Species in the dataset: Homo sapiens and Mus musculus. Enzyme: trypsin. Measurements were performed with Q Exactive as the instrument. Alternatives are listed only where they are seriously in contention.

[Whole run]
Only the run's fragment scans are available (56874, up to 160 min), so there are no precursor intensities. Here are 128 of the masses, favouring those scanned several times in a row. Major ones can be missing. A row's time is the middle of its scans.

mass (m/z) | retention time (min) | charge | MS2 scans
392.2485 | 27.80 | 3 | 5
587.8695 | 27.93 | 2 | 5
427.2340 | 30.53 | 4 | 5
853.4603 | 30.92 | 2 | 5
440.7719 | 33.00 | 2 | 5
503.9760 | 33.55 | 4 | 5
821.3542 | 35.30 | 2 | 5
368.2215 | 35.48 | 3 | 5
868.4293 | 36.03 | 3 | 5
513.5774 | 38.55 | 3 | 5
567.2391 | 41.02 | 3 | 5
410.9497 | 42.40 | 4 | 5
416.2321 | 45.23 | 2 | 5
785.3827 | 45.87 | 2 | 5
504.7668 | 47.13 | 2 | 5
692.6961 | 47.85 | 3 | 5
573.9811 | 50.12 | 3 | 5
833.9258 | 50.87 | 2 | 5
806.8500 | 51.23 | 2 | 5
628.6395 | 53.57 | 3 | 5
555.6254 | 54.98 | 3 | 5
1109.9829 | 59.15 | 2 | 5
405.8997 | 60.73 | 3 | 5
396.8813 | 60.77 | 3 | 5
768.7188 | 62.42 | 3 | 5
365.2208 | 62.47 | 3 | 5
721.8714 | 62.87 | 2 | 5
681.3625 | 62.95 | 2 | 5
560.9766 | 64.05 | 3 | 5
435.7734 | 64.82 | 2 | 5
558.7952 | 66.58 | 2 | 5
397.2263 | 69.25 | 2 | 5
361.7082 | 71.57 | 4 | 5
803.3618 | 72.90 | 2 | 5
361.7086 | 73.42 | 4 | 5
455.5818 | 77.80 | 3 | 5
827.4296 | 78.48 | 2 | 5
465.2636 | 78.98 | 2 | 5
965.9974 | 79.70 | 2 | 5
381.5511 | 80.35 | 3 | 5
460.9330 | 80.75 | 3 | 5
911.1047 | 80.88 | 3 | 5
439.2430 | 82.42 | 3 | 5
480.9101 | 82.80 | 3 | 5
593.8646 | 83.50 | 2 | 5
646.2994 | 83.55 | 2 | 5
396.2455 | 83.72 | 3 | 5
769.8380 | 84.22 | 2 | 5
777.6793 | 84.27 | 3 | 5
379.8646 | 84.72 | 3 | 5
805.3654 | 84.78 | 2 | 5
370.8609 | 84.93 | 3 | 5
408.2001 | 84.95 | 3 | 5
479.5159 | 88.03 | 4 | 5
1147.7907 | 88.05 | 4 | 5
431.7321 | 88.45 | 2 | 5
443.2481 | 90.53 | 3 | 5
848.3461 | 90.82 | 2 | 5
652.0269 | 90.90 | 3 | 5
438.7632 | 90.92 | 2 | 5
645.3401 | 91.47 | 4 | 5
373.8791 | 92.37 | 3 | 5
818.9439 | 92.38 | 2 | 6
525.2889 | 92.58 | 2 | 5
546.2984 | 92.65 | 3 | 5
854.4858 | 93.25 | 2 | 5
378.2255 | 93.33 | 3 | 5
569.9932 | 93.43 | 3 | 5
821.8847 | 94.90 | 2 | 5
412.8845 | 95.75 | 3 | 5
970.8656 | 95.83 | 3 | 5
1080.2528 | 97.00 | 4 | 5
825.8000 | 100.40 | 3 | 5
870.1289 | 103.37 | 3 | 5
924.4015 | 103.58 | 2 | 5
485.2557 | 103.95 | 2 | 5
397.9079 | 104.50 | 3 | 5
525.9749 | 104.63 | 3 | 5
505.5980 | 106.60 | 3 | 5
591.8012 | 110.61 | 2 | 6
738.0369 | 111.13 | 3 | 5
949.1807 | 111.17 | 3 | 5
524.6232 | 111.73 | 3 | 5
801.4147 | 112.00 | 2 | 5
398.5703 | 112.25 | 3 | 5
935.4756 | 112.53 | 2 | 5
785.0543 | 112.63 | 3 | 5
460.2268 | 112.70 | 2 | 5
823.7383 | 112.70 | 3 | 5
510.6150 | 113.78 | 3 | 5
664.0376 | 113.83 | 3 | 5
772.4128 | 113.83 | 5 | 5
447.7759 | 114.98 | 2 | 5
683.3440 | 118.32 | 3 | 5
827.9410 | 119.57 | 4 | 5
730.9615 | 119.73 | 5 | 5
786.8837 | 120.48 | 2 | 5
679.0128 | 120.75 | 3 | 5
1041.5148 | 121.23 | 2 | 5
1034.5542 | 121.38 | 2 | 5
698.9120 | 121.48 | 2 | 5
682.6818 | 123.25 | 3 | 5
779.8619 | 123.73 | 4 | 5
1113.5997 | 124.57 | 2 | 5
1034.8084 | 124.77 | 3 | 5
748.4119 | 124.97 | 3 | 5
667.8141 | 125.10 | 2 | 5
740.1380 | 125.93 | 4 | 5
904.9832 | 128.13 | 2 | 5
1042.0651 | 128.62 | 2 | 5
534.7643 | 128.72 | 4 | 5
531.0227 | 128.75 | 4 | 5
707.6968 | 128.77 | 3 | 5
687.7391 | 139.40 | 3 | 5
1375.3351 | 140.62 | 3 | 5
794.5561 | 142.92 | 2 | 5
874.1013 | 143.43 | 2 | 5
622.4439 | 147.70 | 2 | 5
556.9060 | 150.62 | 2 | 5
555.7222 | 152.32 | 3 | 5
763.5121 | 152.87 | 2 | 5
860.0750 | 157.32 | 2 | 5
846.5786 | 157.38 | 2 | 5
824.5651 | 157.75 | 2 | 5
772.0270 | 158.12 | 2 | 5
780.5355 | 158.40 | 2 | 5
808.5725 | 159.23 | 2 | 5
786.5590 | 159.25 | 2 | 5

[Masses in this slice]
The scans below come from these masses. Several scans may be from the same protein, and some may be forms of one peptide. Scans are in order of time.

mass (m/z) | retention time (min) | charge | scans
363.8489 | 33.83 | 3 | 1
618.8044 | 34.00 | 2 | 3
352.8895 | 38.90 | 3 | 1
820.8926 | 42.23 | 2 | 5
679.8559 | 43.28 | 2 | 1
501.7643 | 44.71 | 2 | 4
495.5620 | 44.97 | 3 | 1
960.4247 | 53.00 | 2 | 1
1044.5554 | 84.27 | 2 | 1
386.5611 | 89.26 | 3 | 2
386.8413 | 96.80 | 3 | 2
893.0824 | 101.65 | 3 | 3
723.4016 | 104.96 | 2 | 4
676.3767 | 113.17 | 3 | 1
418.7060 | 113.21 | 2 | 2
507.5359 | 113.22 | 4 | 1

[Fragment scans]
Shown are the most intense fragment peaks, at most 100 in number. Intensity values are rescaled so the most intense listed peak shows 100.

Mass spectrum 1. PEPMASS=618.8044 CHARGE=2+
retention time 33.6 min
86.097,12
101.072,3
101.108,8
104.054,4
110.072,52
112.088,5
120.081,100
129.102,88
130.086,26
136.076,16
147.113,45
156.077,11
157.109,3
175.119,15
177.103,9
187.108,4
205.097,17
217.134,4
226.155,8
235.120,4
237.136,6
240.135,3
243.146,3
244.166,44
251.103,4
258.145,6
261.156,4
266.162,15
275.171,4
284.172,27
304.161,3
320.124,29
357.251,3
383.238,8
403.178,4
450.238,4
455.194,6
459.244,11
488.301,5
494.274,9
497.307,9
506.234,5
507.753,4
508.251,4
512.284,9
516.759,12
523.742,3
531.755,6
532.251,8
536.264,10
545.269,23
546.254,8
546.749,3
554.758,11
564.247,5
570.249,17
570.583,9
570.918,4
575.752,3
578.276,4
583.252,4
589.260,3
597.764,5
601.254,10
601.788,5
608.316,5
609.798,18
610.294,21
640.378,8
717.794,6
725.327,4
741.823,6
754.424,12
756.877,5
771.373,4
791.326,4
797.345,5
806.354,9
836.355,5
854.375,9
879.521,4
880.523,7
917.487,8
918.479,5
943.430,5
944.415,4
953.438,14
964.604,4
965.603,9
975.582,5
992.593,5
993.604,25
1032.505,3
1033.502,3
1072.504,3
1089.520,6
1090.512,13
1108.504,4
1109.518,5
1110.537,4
First choice: FGDYNKEVHK, confident
From: Ezrin (EZR, P15311)
Marked peaks:
147.113	y1
284.172	y2
383.238	y3
512.284	y4
640.378	y5
754.424	y6
917.487	y7
459.244	y7²⁺
1032.505	y8
516.759	y8²⁺
1089.520	y9
545.269	y9²⁺
205.097	b2
320.124	b3
725.327	b6
854.375	b7
953.438	b8
1090.512	b9
129.102	y1-H2O
130.086	y1-NH3
266.162	y2-H2O
494.274	y4-H2O
450.238	y7-H2O²⁺
507.753	y8-H2O²⁺
508.251	y8-NH3²⁺
536.264	y9-H2O²⁺
836.355	b7-H2O
177.103	a2
609.798	precursor-H2O²⁺
610.294	precursor-NH3²⁺
237.136	int VH
240.135	int KE-H2O
243.146	int NK
258.145	int KE
101.108	K immonium
110.072	H immonium
120.081	F immonium
136.076	Y immonium
1033.502	y8+i

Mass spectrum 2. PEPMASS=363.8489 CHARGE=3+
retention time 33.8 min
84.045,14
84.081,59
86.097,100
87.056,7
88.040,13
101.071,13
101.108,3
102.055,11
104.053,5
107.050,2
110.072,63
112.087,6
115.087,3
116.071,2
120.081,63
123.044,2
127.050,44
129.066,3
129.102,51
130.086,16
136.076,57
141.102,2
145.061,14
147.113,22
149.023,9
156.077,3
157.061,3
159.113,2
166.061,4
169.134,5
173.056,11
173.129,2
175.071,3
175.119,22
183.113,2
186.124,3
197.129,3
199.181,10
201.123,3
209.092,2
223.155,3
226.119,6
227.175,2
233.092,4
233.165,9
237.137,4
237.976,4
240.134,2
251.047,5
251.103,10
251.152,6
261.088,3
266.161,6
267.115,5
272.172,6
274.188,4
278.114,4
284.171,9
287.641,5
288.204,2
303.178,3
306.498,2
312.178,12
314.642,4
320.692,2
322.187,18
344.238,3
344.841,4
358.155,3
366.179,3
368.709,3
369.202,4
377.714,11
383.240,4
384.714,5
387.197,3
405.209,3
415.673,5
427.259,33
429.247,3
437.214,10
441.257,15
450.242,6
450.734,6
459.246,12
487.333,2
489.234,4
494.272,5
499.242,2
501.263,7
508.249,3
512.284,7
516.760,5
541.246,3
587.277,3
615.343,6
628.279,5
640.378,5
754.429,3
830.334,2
Relative to scan 1, this peptide measures about 147.07 Da lighter. Shared peaks include that scan's y1, y2, y3, y4, y5, y7²⁺ and y8²⁺. Moved by the same mass: that scan's b3 to 173.056 (b2 here).
First choice: GDYNKEVHK, confident
From: Ezrin (EZR, P15311)
Marked peaks:
147.113	y1
284.171	y2
383.240	y3
512.284	y4
640.378	y5
320.692	y5²⁺
377.714	y6²⁺
459.246	y7²⁺
306.498	y7³⁺
516.760	y8²⁺
344.841	y8³⁺
173.056	b2
129.102	y1-H2O
130.086	y1-NH3
266.161	y2-H2O
494.272	y4-H2O
312.178	y5-NH3²⁺
368.709	y6-H2O²⁺
369.202	y6-NH3²⁺
450.242	y7-H2O²⁺
450.734	y7-NH3²⁺
508.249	y8-NH3²⁺
145.061	a2
366.179	int EVH
84.045	E-H2O immonium
84.081	K-NH3 immonium
87.056	N immonium
88.040	D immonium
101.108	K immonium
102.055	E immonium
110.072	H immonium
136.076	Y immonium

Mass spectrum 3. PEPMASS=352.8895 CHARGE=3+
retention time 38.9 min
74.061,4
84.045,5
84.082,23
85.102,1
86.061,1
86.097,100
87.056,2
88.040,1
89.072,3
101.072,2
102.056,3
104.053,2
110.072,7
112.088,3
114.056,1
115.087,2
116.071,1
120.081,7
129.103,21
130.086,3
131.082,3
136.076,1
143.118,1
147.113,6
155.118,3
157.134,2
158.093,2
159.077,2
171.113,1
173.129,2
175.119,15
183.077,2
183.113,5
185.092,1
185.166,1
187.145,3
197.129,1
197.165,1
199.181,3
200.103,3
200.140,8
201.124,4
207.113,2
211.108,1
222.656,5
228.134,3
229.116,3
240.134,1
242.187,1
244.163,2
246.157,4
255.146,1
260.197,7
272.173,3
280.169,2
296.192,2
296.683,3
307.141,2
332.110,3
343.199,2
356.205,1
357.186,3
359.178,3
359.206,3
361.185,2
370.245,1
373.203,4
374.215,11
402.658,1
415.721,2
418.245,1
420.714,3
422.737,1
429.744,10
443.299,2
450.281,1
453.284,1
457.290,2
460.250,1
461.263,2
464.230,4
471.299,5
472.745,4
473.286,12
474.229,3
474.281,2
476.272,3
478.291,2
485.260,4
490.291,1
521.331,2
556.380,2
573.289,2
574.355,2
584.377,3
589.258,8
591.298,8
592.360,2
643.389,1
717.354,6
First choice: KIASAIVQAR, confident
From: 12S rRNA N(4)-cytidine methyltransferase METTL15 (METTL15, A6NJ78)
Marked peaks:
175.119	y1
246.157	y2
374.215	y3
473.286	y4
242.187	b2
471.299	b5
584.377	b6
158.093	y1-NH3
356.205	y3-H2O
357.186	y3-NH3
453.284	b5-H2O
443.299	a5
556.380	a6
343.199	int IASA
84.045	Q-NH3 immonium
84.082	K-NH3 immonium
86.097	L/I immonium
101.072	Q immonium
112.088	R-NH3 immonium

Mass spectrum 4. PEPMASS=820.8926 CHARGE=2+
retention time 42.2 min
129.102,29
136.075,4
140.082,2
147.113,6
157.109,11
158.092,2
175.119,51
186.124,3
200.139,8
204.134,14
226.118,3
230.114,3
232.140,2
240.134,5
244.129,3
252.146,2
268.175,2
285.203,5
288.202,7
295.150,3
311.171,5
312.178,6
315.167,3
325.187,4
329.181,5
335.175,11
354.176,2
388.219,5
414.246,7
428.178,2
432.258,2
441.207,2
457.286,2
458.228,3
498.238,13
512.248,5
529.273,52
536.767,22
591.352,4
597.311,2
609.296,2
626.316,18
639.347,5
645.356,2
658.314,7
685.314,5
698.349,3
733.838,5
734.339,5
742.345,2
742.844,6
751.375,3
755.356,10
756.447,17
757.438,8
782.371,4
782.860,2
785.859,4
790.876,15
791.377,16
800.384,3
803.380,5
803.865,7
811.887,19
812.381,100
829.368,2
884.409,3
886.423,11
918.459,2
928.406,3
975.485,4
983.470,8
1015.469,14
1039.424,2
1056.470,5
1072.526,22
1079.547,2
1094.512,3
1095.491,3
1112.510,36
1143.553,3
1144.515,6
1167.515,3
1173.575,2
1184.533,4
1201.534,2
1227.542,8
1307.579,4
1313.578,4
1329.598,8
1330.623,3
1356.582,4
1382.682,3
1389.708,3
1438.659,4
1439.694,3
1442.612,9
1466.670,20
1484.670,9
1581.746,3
First choice: RKEDEVEEWQHR, confident
From: Ezrin (EZR, P15311)
Marked peaks:
175.119	y1
312.178	y2
626.316	y4
755.356	y5
884.409	y6
983.470	y7
1112.510	y8
1227.542	y9
1356.582	y10
1484.670	y11
742.844	y11²⁺
285.203	b2
414.246	b3
529.273	b4
658.314	b5
886.423	b7
1015.469	b8
1201.534	b9
1329.598	b10
1466.670	b11
733.838	b11²⁺
157.109	y1-H2O
158.092	y1-NH3
295.150	y2-NH3
609.296	y4-NH3
1094.512	y8-H2O
1095.491	y8-NH3
734.339	y11-NH3²⁺
268.175	b2-NH3
512.248	b4-NH3
1184.533	b9-NH3
811.887	precursor-H2O²⁺
812.381	precursor-NH3²⁺

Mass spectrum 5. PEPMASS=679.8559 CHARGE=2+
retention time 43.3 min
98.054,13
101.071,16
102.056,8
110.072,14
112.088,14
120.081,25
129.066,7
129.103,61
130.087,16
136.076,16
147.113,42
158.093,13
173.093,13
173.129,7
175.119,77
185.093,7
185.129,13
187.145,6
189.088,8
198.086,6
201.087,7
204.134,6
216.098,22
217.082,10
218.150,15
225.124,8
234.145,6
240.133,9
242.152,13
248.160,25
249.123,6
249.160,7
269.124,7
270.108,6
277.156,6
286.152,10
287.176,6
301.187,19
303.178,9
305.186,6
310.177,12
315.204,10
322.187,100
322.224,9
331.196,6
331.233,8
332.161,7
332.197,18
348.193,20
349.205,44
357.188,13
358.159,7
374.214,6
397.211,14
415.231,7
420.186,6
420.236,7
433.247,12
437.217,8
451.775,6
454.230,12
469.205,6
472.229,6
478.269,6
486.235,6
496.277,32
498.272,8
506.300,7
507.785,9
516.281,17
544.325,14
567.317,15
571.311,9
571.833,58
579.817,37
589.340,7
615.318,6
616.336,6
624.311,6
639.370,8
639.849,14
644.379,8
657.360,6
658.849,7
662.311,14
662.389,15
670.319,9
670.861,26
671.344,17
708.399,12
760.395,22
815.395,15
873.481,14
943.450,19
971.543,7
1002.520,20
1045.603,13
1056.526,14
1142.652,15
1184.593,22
First choice: AERELSEQIQR, confident
From: Ezrin (EZR, P15311)
Marked peaks:
175.119	y1
303.178	y2
544.325	y4
760.395	y6
873.481	y7
1002.520	y8
579.817	y9²⁺
201.087	b2
357.188	b3
486.235	b4
815.395	b7
943.450	b8
472.229	b8²⁺
1056.526	b9
1184.593	b10
158.093	y1-NH3
286.152	y2-NH3
571.311	y9-NH3²⁺
469.205	b4-NH3
173.093	a2
671.344	precursor-NH3²⁺
101.071	Q immonium
102.056	E immonium
112.088	R-NH3 immonium

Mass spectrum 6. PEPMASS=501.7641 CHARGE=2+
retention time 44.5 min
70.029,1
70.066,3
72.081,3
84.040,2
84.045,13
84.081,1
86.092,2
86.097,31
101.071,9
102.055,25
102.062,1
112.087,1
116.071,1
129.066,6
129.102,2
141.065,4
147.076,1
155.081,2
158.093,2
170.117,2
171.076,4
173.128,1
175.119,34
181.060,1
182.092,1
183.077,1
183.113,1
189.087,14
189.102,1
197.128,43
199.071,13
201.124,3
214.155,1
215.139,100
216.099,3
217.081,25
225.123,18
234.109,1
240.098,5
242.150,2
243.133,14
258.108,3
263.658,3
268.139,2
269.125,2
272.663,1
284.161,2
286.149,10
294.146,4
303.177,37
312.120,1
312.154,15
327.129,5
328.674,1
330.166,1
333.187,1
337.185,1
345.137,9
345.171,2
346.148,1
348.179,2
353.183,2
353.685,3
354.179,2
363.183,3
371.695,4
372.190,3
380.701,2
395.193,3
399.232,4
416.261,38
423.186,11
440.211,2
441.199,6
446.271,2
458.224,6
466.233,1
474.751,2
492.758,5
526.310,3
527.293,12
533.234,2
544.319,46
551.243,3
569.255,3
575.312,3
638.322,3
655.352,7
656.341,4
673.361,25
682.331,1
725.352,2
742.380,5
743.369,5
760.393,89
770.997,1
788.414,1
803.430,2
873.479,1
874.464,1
Relative to scan 5, the neutral mass is about 356.18 Da lighter. The peaks in common include that scan's y1, y2, y4, y6 and y7.
First choice: ELSEQIQR, confident
From: Ezrin (EZR, P15311)
Marked peaks:
175.119	y1
303.177	y2
416.261	y3
544.319	y4
272.663	y4²⁺
673.361	y5
337.185	y5²⁺
760.393	y6
380.701	y6²⁺
873.479	y7
243.133	b2
330.166	b3
158.093	y1-NH3
286.149	y2-NH3
399.232	y3-NH3
526.310	y4-H2O
527.293	y4-NH3
655.352	y5-H2O
656.341	y5-NH3
328.674	y5-NH3²⁺
742.380	y6-H2O
743.369	y6-NH3
371.695	y6-H2O²⁺
372.190	y6-NH3²⁺
225.123	b2-H2O
312.154	b3-H2O
441.199	b4-H2O
569.255	b5-H2O
102.055	a1
215.139	a2
492.758	precursor-H2O²⁺
173.128	int LS-CO
183.113	int LS-H2O
189.087	int SE-CO
199.071	int SE-H2O
201.124	int LS
214.155	int QI-CO
217.081	int SE
240.098	int EQ-H2O
242.150	int QI
258.108	int EQ
327.129	int SEQ-H2O
345.137	int SEQ
458.224	int LSEQ
84.045	E-H2O immonium
86.097	L/I immonium
101.071	Q immonium
112.087	R-NH3 immonium

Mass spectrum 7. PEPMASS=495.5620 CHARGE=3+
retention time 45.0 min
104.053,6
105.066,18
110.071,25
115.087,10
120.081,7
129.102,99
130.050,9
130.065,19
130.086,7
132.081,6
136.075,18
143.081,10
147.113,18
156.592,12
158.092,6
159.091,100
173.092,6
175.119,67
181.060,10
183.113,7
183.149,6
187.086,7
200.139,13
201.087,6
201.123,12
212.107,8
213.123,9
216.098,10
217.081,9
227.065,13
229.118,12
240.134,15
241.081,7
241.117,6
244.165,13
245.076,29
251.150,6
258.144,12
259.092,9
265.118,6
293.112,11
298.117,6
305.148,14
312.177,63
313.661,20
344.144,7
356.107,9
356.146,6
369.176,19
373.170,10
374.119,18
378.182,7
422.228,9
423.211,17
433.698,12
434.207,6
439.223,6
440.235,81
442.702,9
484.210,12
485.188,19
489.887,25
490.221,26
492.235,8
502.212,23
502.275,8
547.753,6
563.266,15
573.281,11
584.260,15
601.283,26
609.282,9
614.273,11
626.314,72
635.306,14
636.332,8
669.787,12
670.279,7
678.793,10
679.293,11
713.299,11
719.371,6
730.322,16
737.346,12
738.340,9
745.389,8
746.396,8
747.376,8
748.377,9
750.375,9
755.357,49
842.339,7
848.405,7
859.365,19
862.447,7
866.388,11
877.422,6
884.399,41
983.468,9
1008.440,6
Against scan 4, this peptide measures about 156.11 Da lighter. Shared peaks include that scan's y1, y2, y4, y5, y6 and y7. Shifted by that mass: that scan's b3 to 258.144 (b2 here), b4 to 373.170 (b3 here), b5 to 502.212 (b4 here), b7 to 730.322 (b6 here), b8 to 859.365 (b7 here).
First choice: KEDEVEEWQHR, confident
From: Ezrin (EZR, P15311)
Marked peaks:
175.119	y1
312.177	y2
156.592	y2²⁺
440.235	y3
626.314	y4
313.661	y4²⁺
755.357	y5
378.182	y5²⁺
884.399	y6
442.702	y6²⁺
983.468	y7
492.235	y7²⁺
614.273	y9²⁺
678.793	y10²⁺
258.144	b2
373.170	b3
187.086	b3²⁺
502.212	b4
601.283	b5
730.322	b6
859.365	b7
158.092	y1-NH3
422.228	y3-H2O
423.211	y3-NH3
212.107	y3-NH3²⁺
609.282	y4-NH3
305.148	y4-NH3²⁺
737.346	y5-H2O
369.176	y5-H2O²⁺
866.388	y6-H2O
433.698	y6-H2O²⁺
547.753	y8-H2O²⁺
669.787	y10-H2O²⁺
670.279	y10-NH3²⁺
240.134	b2-H2O
241.117	b2-NH3
356.146	b3-NH3
485.188	b4-NH3
584.260	b5-NH3
713.299	b6-NH3
842.339	b7-NH3
489.887	precursor-NH3³⁺
201.123	int EV-CO
217.081	int ED-CO
227.065	int ED-H2O
229.118	int EV
241.081	int EE-H2O
245.076	int ED
259.092	int EE
344.144	int DEV
356.107	int EDE-H2O
374.119	int EDE
110.071	H immonium
159.091	W immonium
490.221	precursor-NH3³⁺+i
679.293	y10²⁺+i

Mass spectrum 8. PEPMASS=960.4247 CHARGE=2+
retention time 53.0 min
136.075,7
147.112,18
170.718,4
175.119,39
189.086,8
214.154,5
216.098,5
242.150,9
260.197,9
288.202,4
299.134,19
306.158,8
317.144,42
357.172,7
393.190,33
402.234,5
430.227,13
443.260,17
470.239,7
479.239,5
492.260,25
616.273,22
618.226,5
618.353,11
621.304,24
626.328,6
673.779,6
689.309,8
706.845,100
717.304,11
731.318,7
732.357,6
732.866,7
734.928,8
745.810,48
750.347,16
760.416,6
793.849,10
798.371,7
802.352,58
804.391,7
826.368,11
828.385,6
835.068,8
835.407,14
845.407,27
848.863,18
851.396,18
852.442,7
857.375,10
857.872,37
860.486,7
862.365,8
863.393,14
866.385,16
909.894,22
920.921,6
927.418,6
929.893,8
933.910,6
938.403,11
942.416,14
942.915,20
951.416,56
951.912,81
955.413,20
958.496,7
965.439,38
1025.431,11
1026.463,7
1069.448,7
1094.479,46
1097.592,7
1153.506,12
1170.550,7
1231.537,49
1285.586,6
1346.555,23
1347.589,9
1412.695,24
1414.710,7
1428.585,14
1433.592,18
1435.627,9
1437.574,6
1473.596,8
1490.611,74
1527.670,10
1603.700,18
First choice: TSQLGSDHENTEEVSMR, confident
From: 12S rRNA N(4)-cytidine methyltransferase METTL15 (METTL15, A6NJ78)
Marked peaks:
175.119	y1
306.158	y2
393.190	y3
492.260	y4
621.304	y5
750.347	y6
851.396	y7
965.439	y8
1094.479	y9
1231.537	y10
616.273	y10²⁺
1346.555	y11
673.779	y11²⁺
1433.592	y12
717.304	y12²⁺
1490.611	y13
745.810	y13²⁺
1603.700	y14
802.352	y14²⁺
866.385	y15²⁺
909.894	y16²⁺
189.086	b2
317.144	b3
430.227	b4
689.309	b7
826.368	b8
955.413	b9
1069.448	b10
1428.585	b13
1527.670	b14
1473.596	y13-NH3
793.849	y14-NH3²⁺
857.375	y15-H2O²⁺
857.872	y15-NH3²⁺
299.134	b3-H2O
402.234	a4
798.371	a8
927.418	a9
951.416	precursor-H2O²⁺
951.912	precursor-NH3²⁺
214.154	int QL-CO
216.098	int SQ
242.150	int QL

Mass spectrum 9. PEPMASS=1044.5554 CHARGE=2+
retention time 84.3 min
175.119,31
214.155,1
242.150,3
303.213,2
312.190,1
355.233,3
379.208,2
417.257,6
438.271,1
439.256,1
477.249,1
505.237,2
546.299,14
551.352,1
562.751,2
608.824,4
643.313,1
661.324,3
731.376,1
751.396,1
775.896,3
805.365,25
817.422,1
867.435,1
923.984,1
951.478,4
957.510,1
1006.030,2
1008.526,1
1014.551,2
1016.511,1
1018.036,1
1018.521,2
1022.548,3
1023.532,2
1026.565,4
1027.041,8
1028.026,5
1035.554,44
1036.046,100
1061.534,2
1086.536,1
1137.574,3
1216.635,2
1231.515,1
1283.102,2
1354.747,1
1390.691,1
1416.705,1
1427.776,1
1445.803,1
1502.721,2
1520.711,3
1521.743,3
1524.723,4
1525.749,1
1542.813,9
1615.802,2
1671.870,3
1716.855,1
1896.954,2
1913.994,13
First choice: QLLTLSSELSQARDENKR, confident
From: Ezrin (EZR, P15311)
Marked peaks:
175.119	y1
303.213	y2
417.257	y3
546.299	y4
661.324	y5
817.422	y6
1016.511	y8
1216.635	y10
608.824	y10²⁺
867.435	y15²⁺
923.984	y16²⁺
242.150	b2
355.233	b3
1427.776	b13
1542.813	b14
1671.870	b15
1913.994	b17
957.510	b17²⁺
643.313	y5-H2O
1086.536	y9-NH3
1502.721	y13-NH3
1615.802	y14-NH3
1716.855	y15-NH3
438.271	b4-H2O
439.256	b4-NH3
551.352	b5-H2O
1896.954	b17-NH3
214.155	a2
1035.554	precursor-H2O²⁺
1036.046	precursor-NH3²⁺

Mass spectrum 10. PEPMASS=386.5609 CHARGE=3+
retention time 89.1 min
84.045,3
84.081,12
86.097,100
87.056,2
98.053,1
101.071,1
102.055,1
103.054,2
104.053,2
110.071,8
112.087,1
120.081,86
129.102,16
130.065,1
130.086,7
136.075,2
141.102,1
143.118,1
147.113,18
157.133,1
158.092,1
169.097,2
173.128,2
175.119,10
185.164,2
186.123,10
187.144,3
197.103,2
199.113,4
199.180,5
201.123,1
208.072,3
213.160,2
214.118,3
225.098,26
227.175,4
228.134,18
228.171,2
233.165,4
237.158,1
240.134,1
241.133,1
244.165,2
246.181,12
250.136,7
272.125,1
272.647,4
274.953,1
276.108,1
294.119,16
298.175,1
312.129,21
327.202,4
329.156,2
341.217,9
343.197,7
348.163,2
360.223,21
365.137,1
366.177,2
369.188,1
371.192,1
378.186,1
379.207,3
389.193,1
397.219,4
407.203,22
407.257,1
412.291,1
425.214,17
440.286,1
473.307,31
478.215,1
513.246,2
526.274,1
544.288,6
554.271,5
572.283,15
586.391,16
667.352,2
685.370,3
First choice: SHSIFLINVK, confident
From: Kinesin-1 heavy chain (KIF5B, P33176)
Marked peaks:
147.113	y1
246.181	y2
360.223	y3
473.307	y4
237.158	y4²⁺
586.391	y5
225.098	b2
312.129	b3
425.214	b4
572.283	b5
685.370	b6
129.102	y1-H2O
130.086	y1-NH3
228.171	y2-H2O
343.197	y3-NH3
294.119	b3-H2O
407.203	b4-H2O
554.271	b5-H2O
667.352	b6-H2O
197.103	a2
397.219	a4
544.288	a5
173.128	int SI-CO
186.123	int NV-CO
199.180	int LI-CO
201.123	int SI
214.118	int NV
227.175	int LI
228.134	int IN
327.202	int INV
341.217	int LIN
440.286	int LINV
84.081	K-NH3 immonium
86.097	L/I immonium
87.056	N immonium
110.071	H immonium
120.081	F immonium

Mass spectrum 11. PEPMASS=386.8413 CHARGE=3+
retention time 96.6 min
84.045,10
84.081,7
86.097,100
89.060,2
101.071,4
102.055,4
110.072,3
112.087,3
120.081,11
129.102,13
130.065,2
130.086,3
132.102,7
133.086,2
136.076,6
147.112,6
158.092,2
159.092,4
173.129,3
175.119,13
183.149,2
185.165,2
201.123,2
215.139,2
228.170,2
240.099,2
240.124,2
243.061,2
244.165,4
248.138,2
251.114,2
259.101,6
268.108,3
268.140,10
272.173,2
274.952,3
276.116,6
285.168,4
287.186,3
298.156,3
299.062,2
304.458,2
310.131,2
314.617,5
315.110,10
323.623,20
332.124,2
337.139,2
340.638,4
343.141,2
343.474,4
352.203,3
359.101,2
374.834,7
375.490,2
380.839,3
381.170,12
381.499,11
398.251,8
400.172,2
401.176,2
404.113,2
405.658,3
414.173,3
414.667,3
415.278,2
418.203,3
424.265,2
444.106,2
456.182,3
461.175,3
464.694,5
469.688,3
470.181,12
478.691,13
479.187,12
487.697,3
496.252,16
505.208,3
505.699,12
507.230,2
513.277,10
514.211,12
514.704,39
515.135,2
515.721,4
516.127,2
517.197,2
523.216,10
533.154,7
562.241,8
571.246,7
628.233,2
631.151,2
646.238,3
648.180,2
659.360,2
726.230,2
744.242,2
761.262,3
First choice: QRIDEFEAL plus a calcium ion in place of two protons (+37.947 Da), site not determined, fairly confident
From: Ezrin (EZR, P15311)
Marked peaks:
132.102	y1
517.197	y4
646.238	y5
761.262	y6
285.168	b2
398.251	b3
513.277	b4
478.691	b7²⁺
514.211	b8²⁺
628.233	y5-H2O
268.140	b2-NH3
496.252	b4-NH3
248.138	b4-H2O²⁺
469.688	b7-H2O²⁺
470.181	b7-NH3²⁺
505.208	b8-H2O²⁺
505.699	b8-NH3²⁺
101.071	a1
380.839	precursor-H2O³⁺
381.170	precursor-NH3³⁺
444.106	int EFE(+37.95)
84.045	E-H2O immonium
86.097	L/I immonium
102.055	E immonium
112.087	R-NH3 immonium
120.081	F immonium

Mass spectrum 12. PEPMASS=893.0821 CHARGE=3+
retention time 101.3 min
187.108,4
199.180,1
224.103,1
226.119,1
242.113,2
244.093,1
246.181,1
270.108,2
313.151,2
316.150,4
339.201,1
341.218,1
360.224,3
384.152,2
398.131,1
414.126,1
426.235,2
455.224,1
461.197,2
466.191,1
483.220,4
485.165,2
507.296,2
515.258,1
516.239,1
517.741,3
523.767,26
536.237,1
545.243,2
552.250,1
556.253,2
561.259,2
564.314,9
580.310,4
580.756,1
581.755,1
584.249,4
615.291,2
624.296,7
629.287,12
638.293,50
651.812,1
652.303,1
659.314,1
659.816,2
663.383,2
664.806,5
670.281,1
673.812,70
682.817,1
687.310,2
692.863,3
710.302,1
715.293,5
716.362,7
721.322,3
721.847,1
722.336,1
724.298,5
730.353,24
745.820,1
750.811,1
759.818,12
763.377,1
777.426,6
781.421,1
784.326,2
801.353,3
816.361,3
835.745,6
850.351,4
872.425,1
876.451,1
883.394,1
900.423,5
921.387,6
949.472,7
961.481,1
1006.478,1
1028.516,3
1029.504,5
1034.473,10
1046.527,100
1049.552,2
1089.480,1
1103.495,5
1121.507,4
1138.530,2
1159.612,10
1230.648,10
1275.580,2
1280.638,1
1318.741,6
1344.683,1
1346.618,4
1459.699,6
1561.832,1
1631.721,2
First choice: no confident match

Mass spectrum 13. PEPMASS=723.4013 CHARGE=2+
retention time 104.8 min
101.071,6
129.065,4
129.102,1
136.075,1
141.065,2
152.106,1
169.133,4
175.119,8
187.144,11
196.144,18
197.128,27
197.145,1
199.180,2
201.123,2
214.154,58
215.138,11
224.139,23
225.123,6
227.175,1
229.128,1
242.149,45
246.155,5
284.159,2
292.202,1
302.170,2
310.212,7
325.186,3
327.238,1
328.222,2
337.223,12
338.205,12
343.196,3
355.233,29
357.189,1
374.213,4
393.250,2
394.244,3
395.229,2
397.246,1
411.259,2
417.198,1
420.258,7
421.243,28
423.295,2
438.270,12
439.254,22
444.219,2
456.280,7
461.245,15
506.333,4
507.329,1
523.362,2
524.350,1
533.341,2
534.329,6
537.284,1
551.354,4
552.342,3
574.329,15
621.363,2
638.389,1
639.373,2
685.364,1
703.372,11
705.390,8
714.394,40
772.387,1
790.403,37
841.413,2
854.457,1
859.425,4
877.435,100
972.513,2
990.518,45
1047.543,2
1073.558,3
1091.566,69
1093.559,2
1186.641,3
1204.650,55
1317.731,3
Relative to scan 9, this peptide measures about 642.31 Da lighter. Shared peaks include scan 9's b2, b3 and y1. Moved by the same mass: scan 9's y8 to 374.213 (y3 here), y10 to 574.329 (y5 here).
First choice: QLLTLSSELSQAR, confident
From: Ezrin (EZR, P15311)
Marked peaks:
175.119	y1
246.155	y2
374.213	y3
461.245	y4
574.329	y5
703.372	y6
790.403	y7
877.435	y8
990.518	y9
1091.566	y10
1204.650	y11
1317.731	y12
242.149	b2
355.233	b3
456.280	b4
229.128	y2-NH3
357.189	y3-NH3
444.219	y4-NH3
685.364	y6-H2O
772.387	y7-H2O
859.425	y8-H2O
972.513	y9-H2O
1073.558	y10-H2O
537.284	y10-H2O²⁺
1186.641	y11-H2O
224.139	b2-H2O
225.123	b2-NH3
337.223	b3-H2O
338.205	b3-NH3
438.270	b4-H2O
439.254	b4-NH3
551.354	b5-H2O
552.342	b5-NH3
638.389	b6-H2O
639.373	b6-NH3
854.457	b8-H2O
101.071	a1
214.154	a2
327.238	a3
714.394	precursor-H2O²⁺
187.144	int LT-CO
197.128	int LT-H2O
199.180	int LL-CO
201.123	int LS
215.138	int LT
227.175	int LL
284.159	int TLS-H2O
302.170	int TLS
310.212	int LLT-H2O
328.222	int LLT
417.198	int LSSE

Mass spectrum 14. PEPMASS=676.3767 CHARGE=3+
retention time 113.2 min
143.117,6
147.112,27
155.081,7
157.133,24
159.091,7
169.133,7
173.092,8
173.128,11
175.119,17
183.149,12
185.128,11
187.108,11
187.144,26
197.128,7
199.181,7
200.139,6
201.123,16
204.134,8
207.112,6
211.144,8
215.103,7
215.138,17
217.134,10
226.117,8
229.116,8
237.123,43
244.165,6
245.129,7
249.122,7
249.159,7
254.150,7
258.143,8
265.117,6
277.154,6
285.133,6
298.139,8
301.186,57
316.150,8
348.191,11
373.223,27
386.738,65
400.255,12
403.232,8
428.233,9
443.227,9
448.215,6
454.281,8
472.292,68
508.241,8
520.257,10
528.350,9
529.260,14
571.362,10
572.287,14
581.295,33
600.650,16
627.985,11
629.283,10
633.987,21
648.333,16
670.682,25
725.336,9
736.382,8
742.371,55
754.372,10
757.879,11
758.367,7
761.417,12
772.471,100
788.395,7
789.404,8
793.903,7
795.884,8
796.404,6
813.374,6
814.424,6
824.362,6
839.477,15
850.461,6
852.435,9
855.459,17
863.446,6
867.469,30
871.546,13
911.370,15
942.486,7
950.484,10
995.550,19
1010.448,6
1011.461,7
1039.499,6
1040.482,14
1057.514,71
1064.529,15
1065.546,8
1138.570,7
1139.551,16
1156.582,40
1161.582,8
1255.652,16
First choice: KAQDEGLLSDVVPFKVPGK, confident
From: Trifunctional enzyme subunit beta, mitochondrial (HADHB, P55084)
Marked peaks:
147.112	y1
204.134	y2
301.186	y3
400.255	y4
528.350	y5
772.471	y7
386.738	y7²⁺
871.546	y8
850.461	y16²⁺
200.139	b2
443.227	b4
629.283	b6
742.371	b7
855.459	b8
428.233	b8²⁺
942.486	b9
1057.514	b10
529.260	b10²⁺
1156.582	b11
1255.652	b12
187.108	y2-NH3
1039.499	b10-H2O
1040.482	b10-NH3
520.257	b10-H2O²⁺
1138.570	b11-H2O
1139.551	b11-NH3
155.081	int PG
169.133	int VP-CO
173.128	int LS-CO
197.128	int VP
201.123	int LS
215.103	int DV
217.134	int PF-CO
245.129	int PF
254.150	int VPG
298.139	int LSD-H2O
316.150	int LSD
373.223	int PFK
472.292	int VPFK

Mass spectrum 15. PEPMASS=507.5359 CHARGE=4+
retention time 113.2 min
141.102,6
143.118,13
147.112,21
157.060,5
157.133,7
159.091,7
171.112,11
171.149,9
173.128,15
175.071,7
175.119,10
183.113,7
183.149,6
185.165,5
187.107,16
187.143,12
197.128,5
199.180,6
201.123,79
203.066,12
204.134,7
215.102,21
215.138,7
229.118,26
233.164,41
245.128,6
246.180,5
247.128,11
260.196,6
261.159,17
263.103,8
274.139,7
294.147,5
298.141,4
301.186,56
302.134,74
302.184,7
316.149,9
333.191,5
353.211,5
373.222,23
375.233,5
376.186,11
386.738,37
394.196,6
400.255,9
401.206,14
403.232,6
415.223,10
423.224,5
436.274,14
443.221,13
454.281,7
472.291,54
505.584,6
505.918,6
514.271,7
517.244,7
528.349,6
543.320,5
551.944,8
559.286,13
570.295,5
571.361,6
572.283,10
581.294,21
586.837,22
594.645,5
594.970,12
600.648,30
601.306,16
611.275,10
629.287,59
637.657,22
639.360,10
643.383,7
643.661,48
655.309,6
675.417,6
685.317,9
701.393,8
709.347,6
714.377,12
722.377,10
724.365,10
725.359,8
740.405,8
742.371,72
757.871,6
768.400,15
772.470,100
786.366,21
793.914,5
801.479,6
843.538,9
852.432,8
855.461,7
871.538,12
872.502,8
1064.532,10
Same neutral mass as scan 14, in a different charge state and at about the same time. The peaks in common include that scan's y1, y2, y3, y4, y5, y7, y7²⁺ and y8.
First choice: KAQDEGLLSDVVPFKVPGK, confident
From: Trifunctional enzyme subunit beta, mitochondrial (HADHB, P55084)
Marked peaks:
147.112	y1
204.134	y2
301.186	y3
400.255	y4
528.349	y5
675.417	y6
772.470	y7
386.738	y7²⁺
871.538	y8
436.274	y8²⁺
543.320	y10²⁺
586.837	y11²⁺
643.383	y12²⁺
443.221	b4
629.287	b6
742.371	b7
855.461	b8
187.107	y2-NH3
183.113	b2-NH3
611.275	b6-H2O
724.365	b7-H2O
714.377	a7
298.141	int LSD-H2O
302.134	int SDV
316.149	int LSD
373.222	int PFK
472.291	int VPFK

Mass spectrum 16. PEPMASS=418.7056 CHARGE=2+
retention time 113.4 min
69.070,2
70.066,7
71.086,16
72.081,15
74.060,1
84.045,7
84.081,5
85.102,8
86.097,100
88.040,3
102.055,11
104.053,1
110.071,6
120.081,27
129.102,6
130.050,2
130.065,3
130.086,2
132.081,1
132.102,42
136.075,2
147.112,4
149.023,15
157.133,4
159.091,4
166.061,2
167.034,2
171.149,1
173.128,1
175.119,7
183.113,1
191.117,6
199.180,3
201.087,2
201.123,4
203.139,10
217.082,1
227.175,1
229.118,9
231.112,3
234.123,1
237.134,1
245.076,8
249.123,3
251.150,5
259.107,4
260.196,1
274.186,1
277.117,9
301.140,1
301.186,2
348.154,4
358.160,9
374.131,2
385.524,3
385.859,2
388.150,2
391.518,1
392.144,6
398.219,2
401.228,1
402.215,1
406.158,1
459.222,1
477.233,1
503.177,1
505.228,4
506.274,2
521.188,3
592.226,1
First choice: IDEFEAL, tentative; alternatively LDEFEAL, tentative
The sequence fits with Ile and with Leu.
From: Ezrin (EZR, P15311) (or a close relative)
Marked peaks (first sequence):
132.102	y1
203.139	y2
229.118	b2
358.160	b3
505.228	b4
201.123	a2
477.233	a4
201.087	int EA
217.082	int DE-CO
245.076	int DE
249.123	int EF-CO
259.107	int EF-H2O
277.117	int EF
348.154	int FEA
374.131	int DEF-H2O
388.150	int EFE-H2O
392.144	int DEF
406.158	int EFE
521.188	int DEFE
84.045	E-H2O immonium
86.097	L/I immonium
88.040	D immonium
102.055	E immonium
120.081	F immonium

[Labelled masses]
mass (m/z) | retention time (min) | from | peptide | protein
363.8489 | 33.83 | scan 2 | GDYNKEVHK | EZR
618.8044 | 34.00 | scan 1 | FGDYNKEVHK | EZR
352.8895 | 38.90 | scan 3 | KIASAIVQAR | METTL15
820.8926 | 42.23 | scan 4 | RKEDEVEEWQHR | EZR
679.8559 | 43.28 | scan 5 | AERELSEQIQR | EZR
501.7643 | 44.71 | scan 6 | ELSEQIQR | EZR
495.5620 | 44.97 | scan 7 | KEDEVEEWQHR | EZR
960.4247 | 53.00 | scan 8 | TSQLGSDHENTEEVSMR | METTL15
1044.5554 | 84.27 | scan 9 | QLLTLSSELSQARDENKR | EZR
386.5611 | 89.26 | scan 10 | SHSIFLINVK | KIF5B
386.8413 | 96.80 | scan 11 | QRIDEFEAL and a calcium ion in place of two protons (+37.947 Da), position not fixed by the fragments | EZR
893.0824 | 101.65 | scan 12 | unknown | -
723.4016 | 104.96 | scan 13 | QLLTLSSELSQAR | EZR
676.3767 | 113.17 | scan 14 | KAQDEGLLSDVVPFKVPGK | HADHB
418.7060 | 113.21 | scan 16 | IDEFEAL (I or L uncertain) | EZR (or a close relative)
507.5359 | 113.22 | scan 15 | KAQDEGLLSDVVPFKVPGK | HADHB

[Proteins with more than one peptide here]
- Scans 1, 2, 4, 5, 6, 7, 9, 11, 13 and 16: 10 peptides of Ezrin (EZR, P15311). These scans cover residues 134-143, 361-371, 437-448, 530-547 and 578-586 of its 586 residues. 1 of the peptides could also come from a close relative.
- Scans 3 and 8: 2 peptides of 12S rRNA N(4)-cytidine methyltransferase METTL15 (METTL15, A6NJ78). These scans cover residues 234-243 and 353-369 of its 407 residues.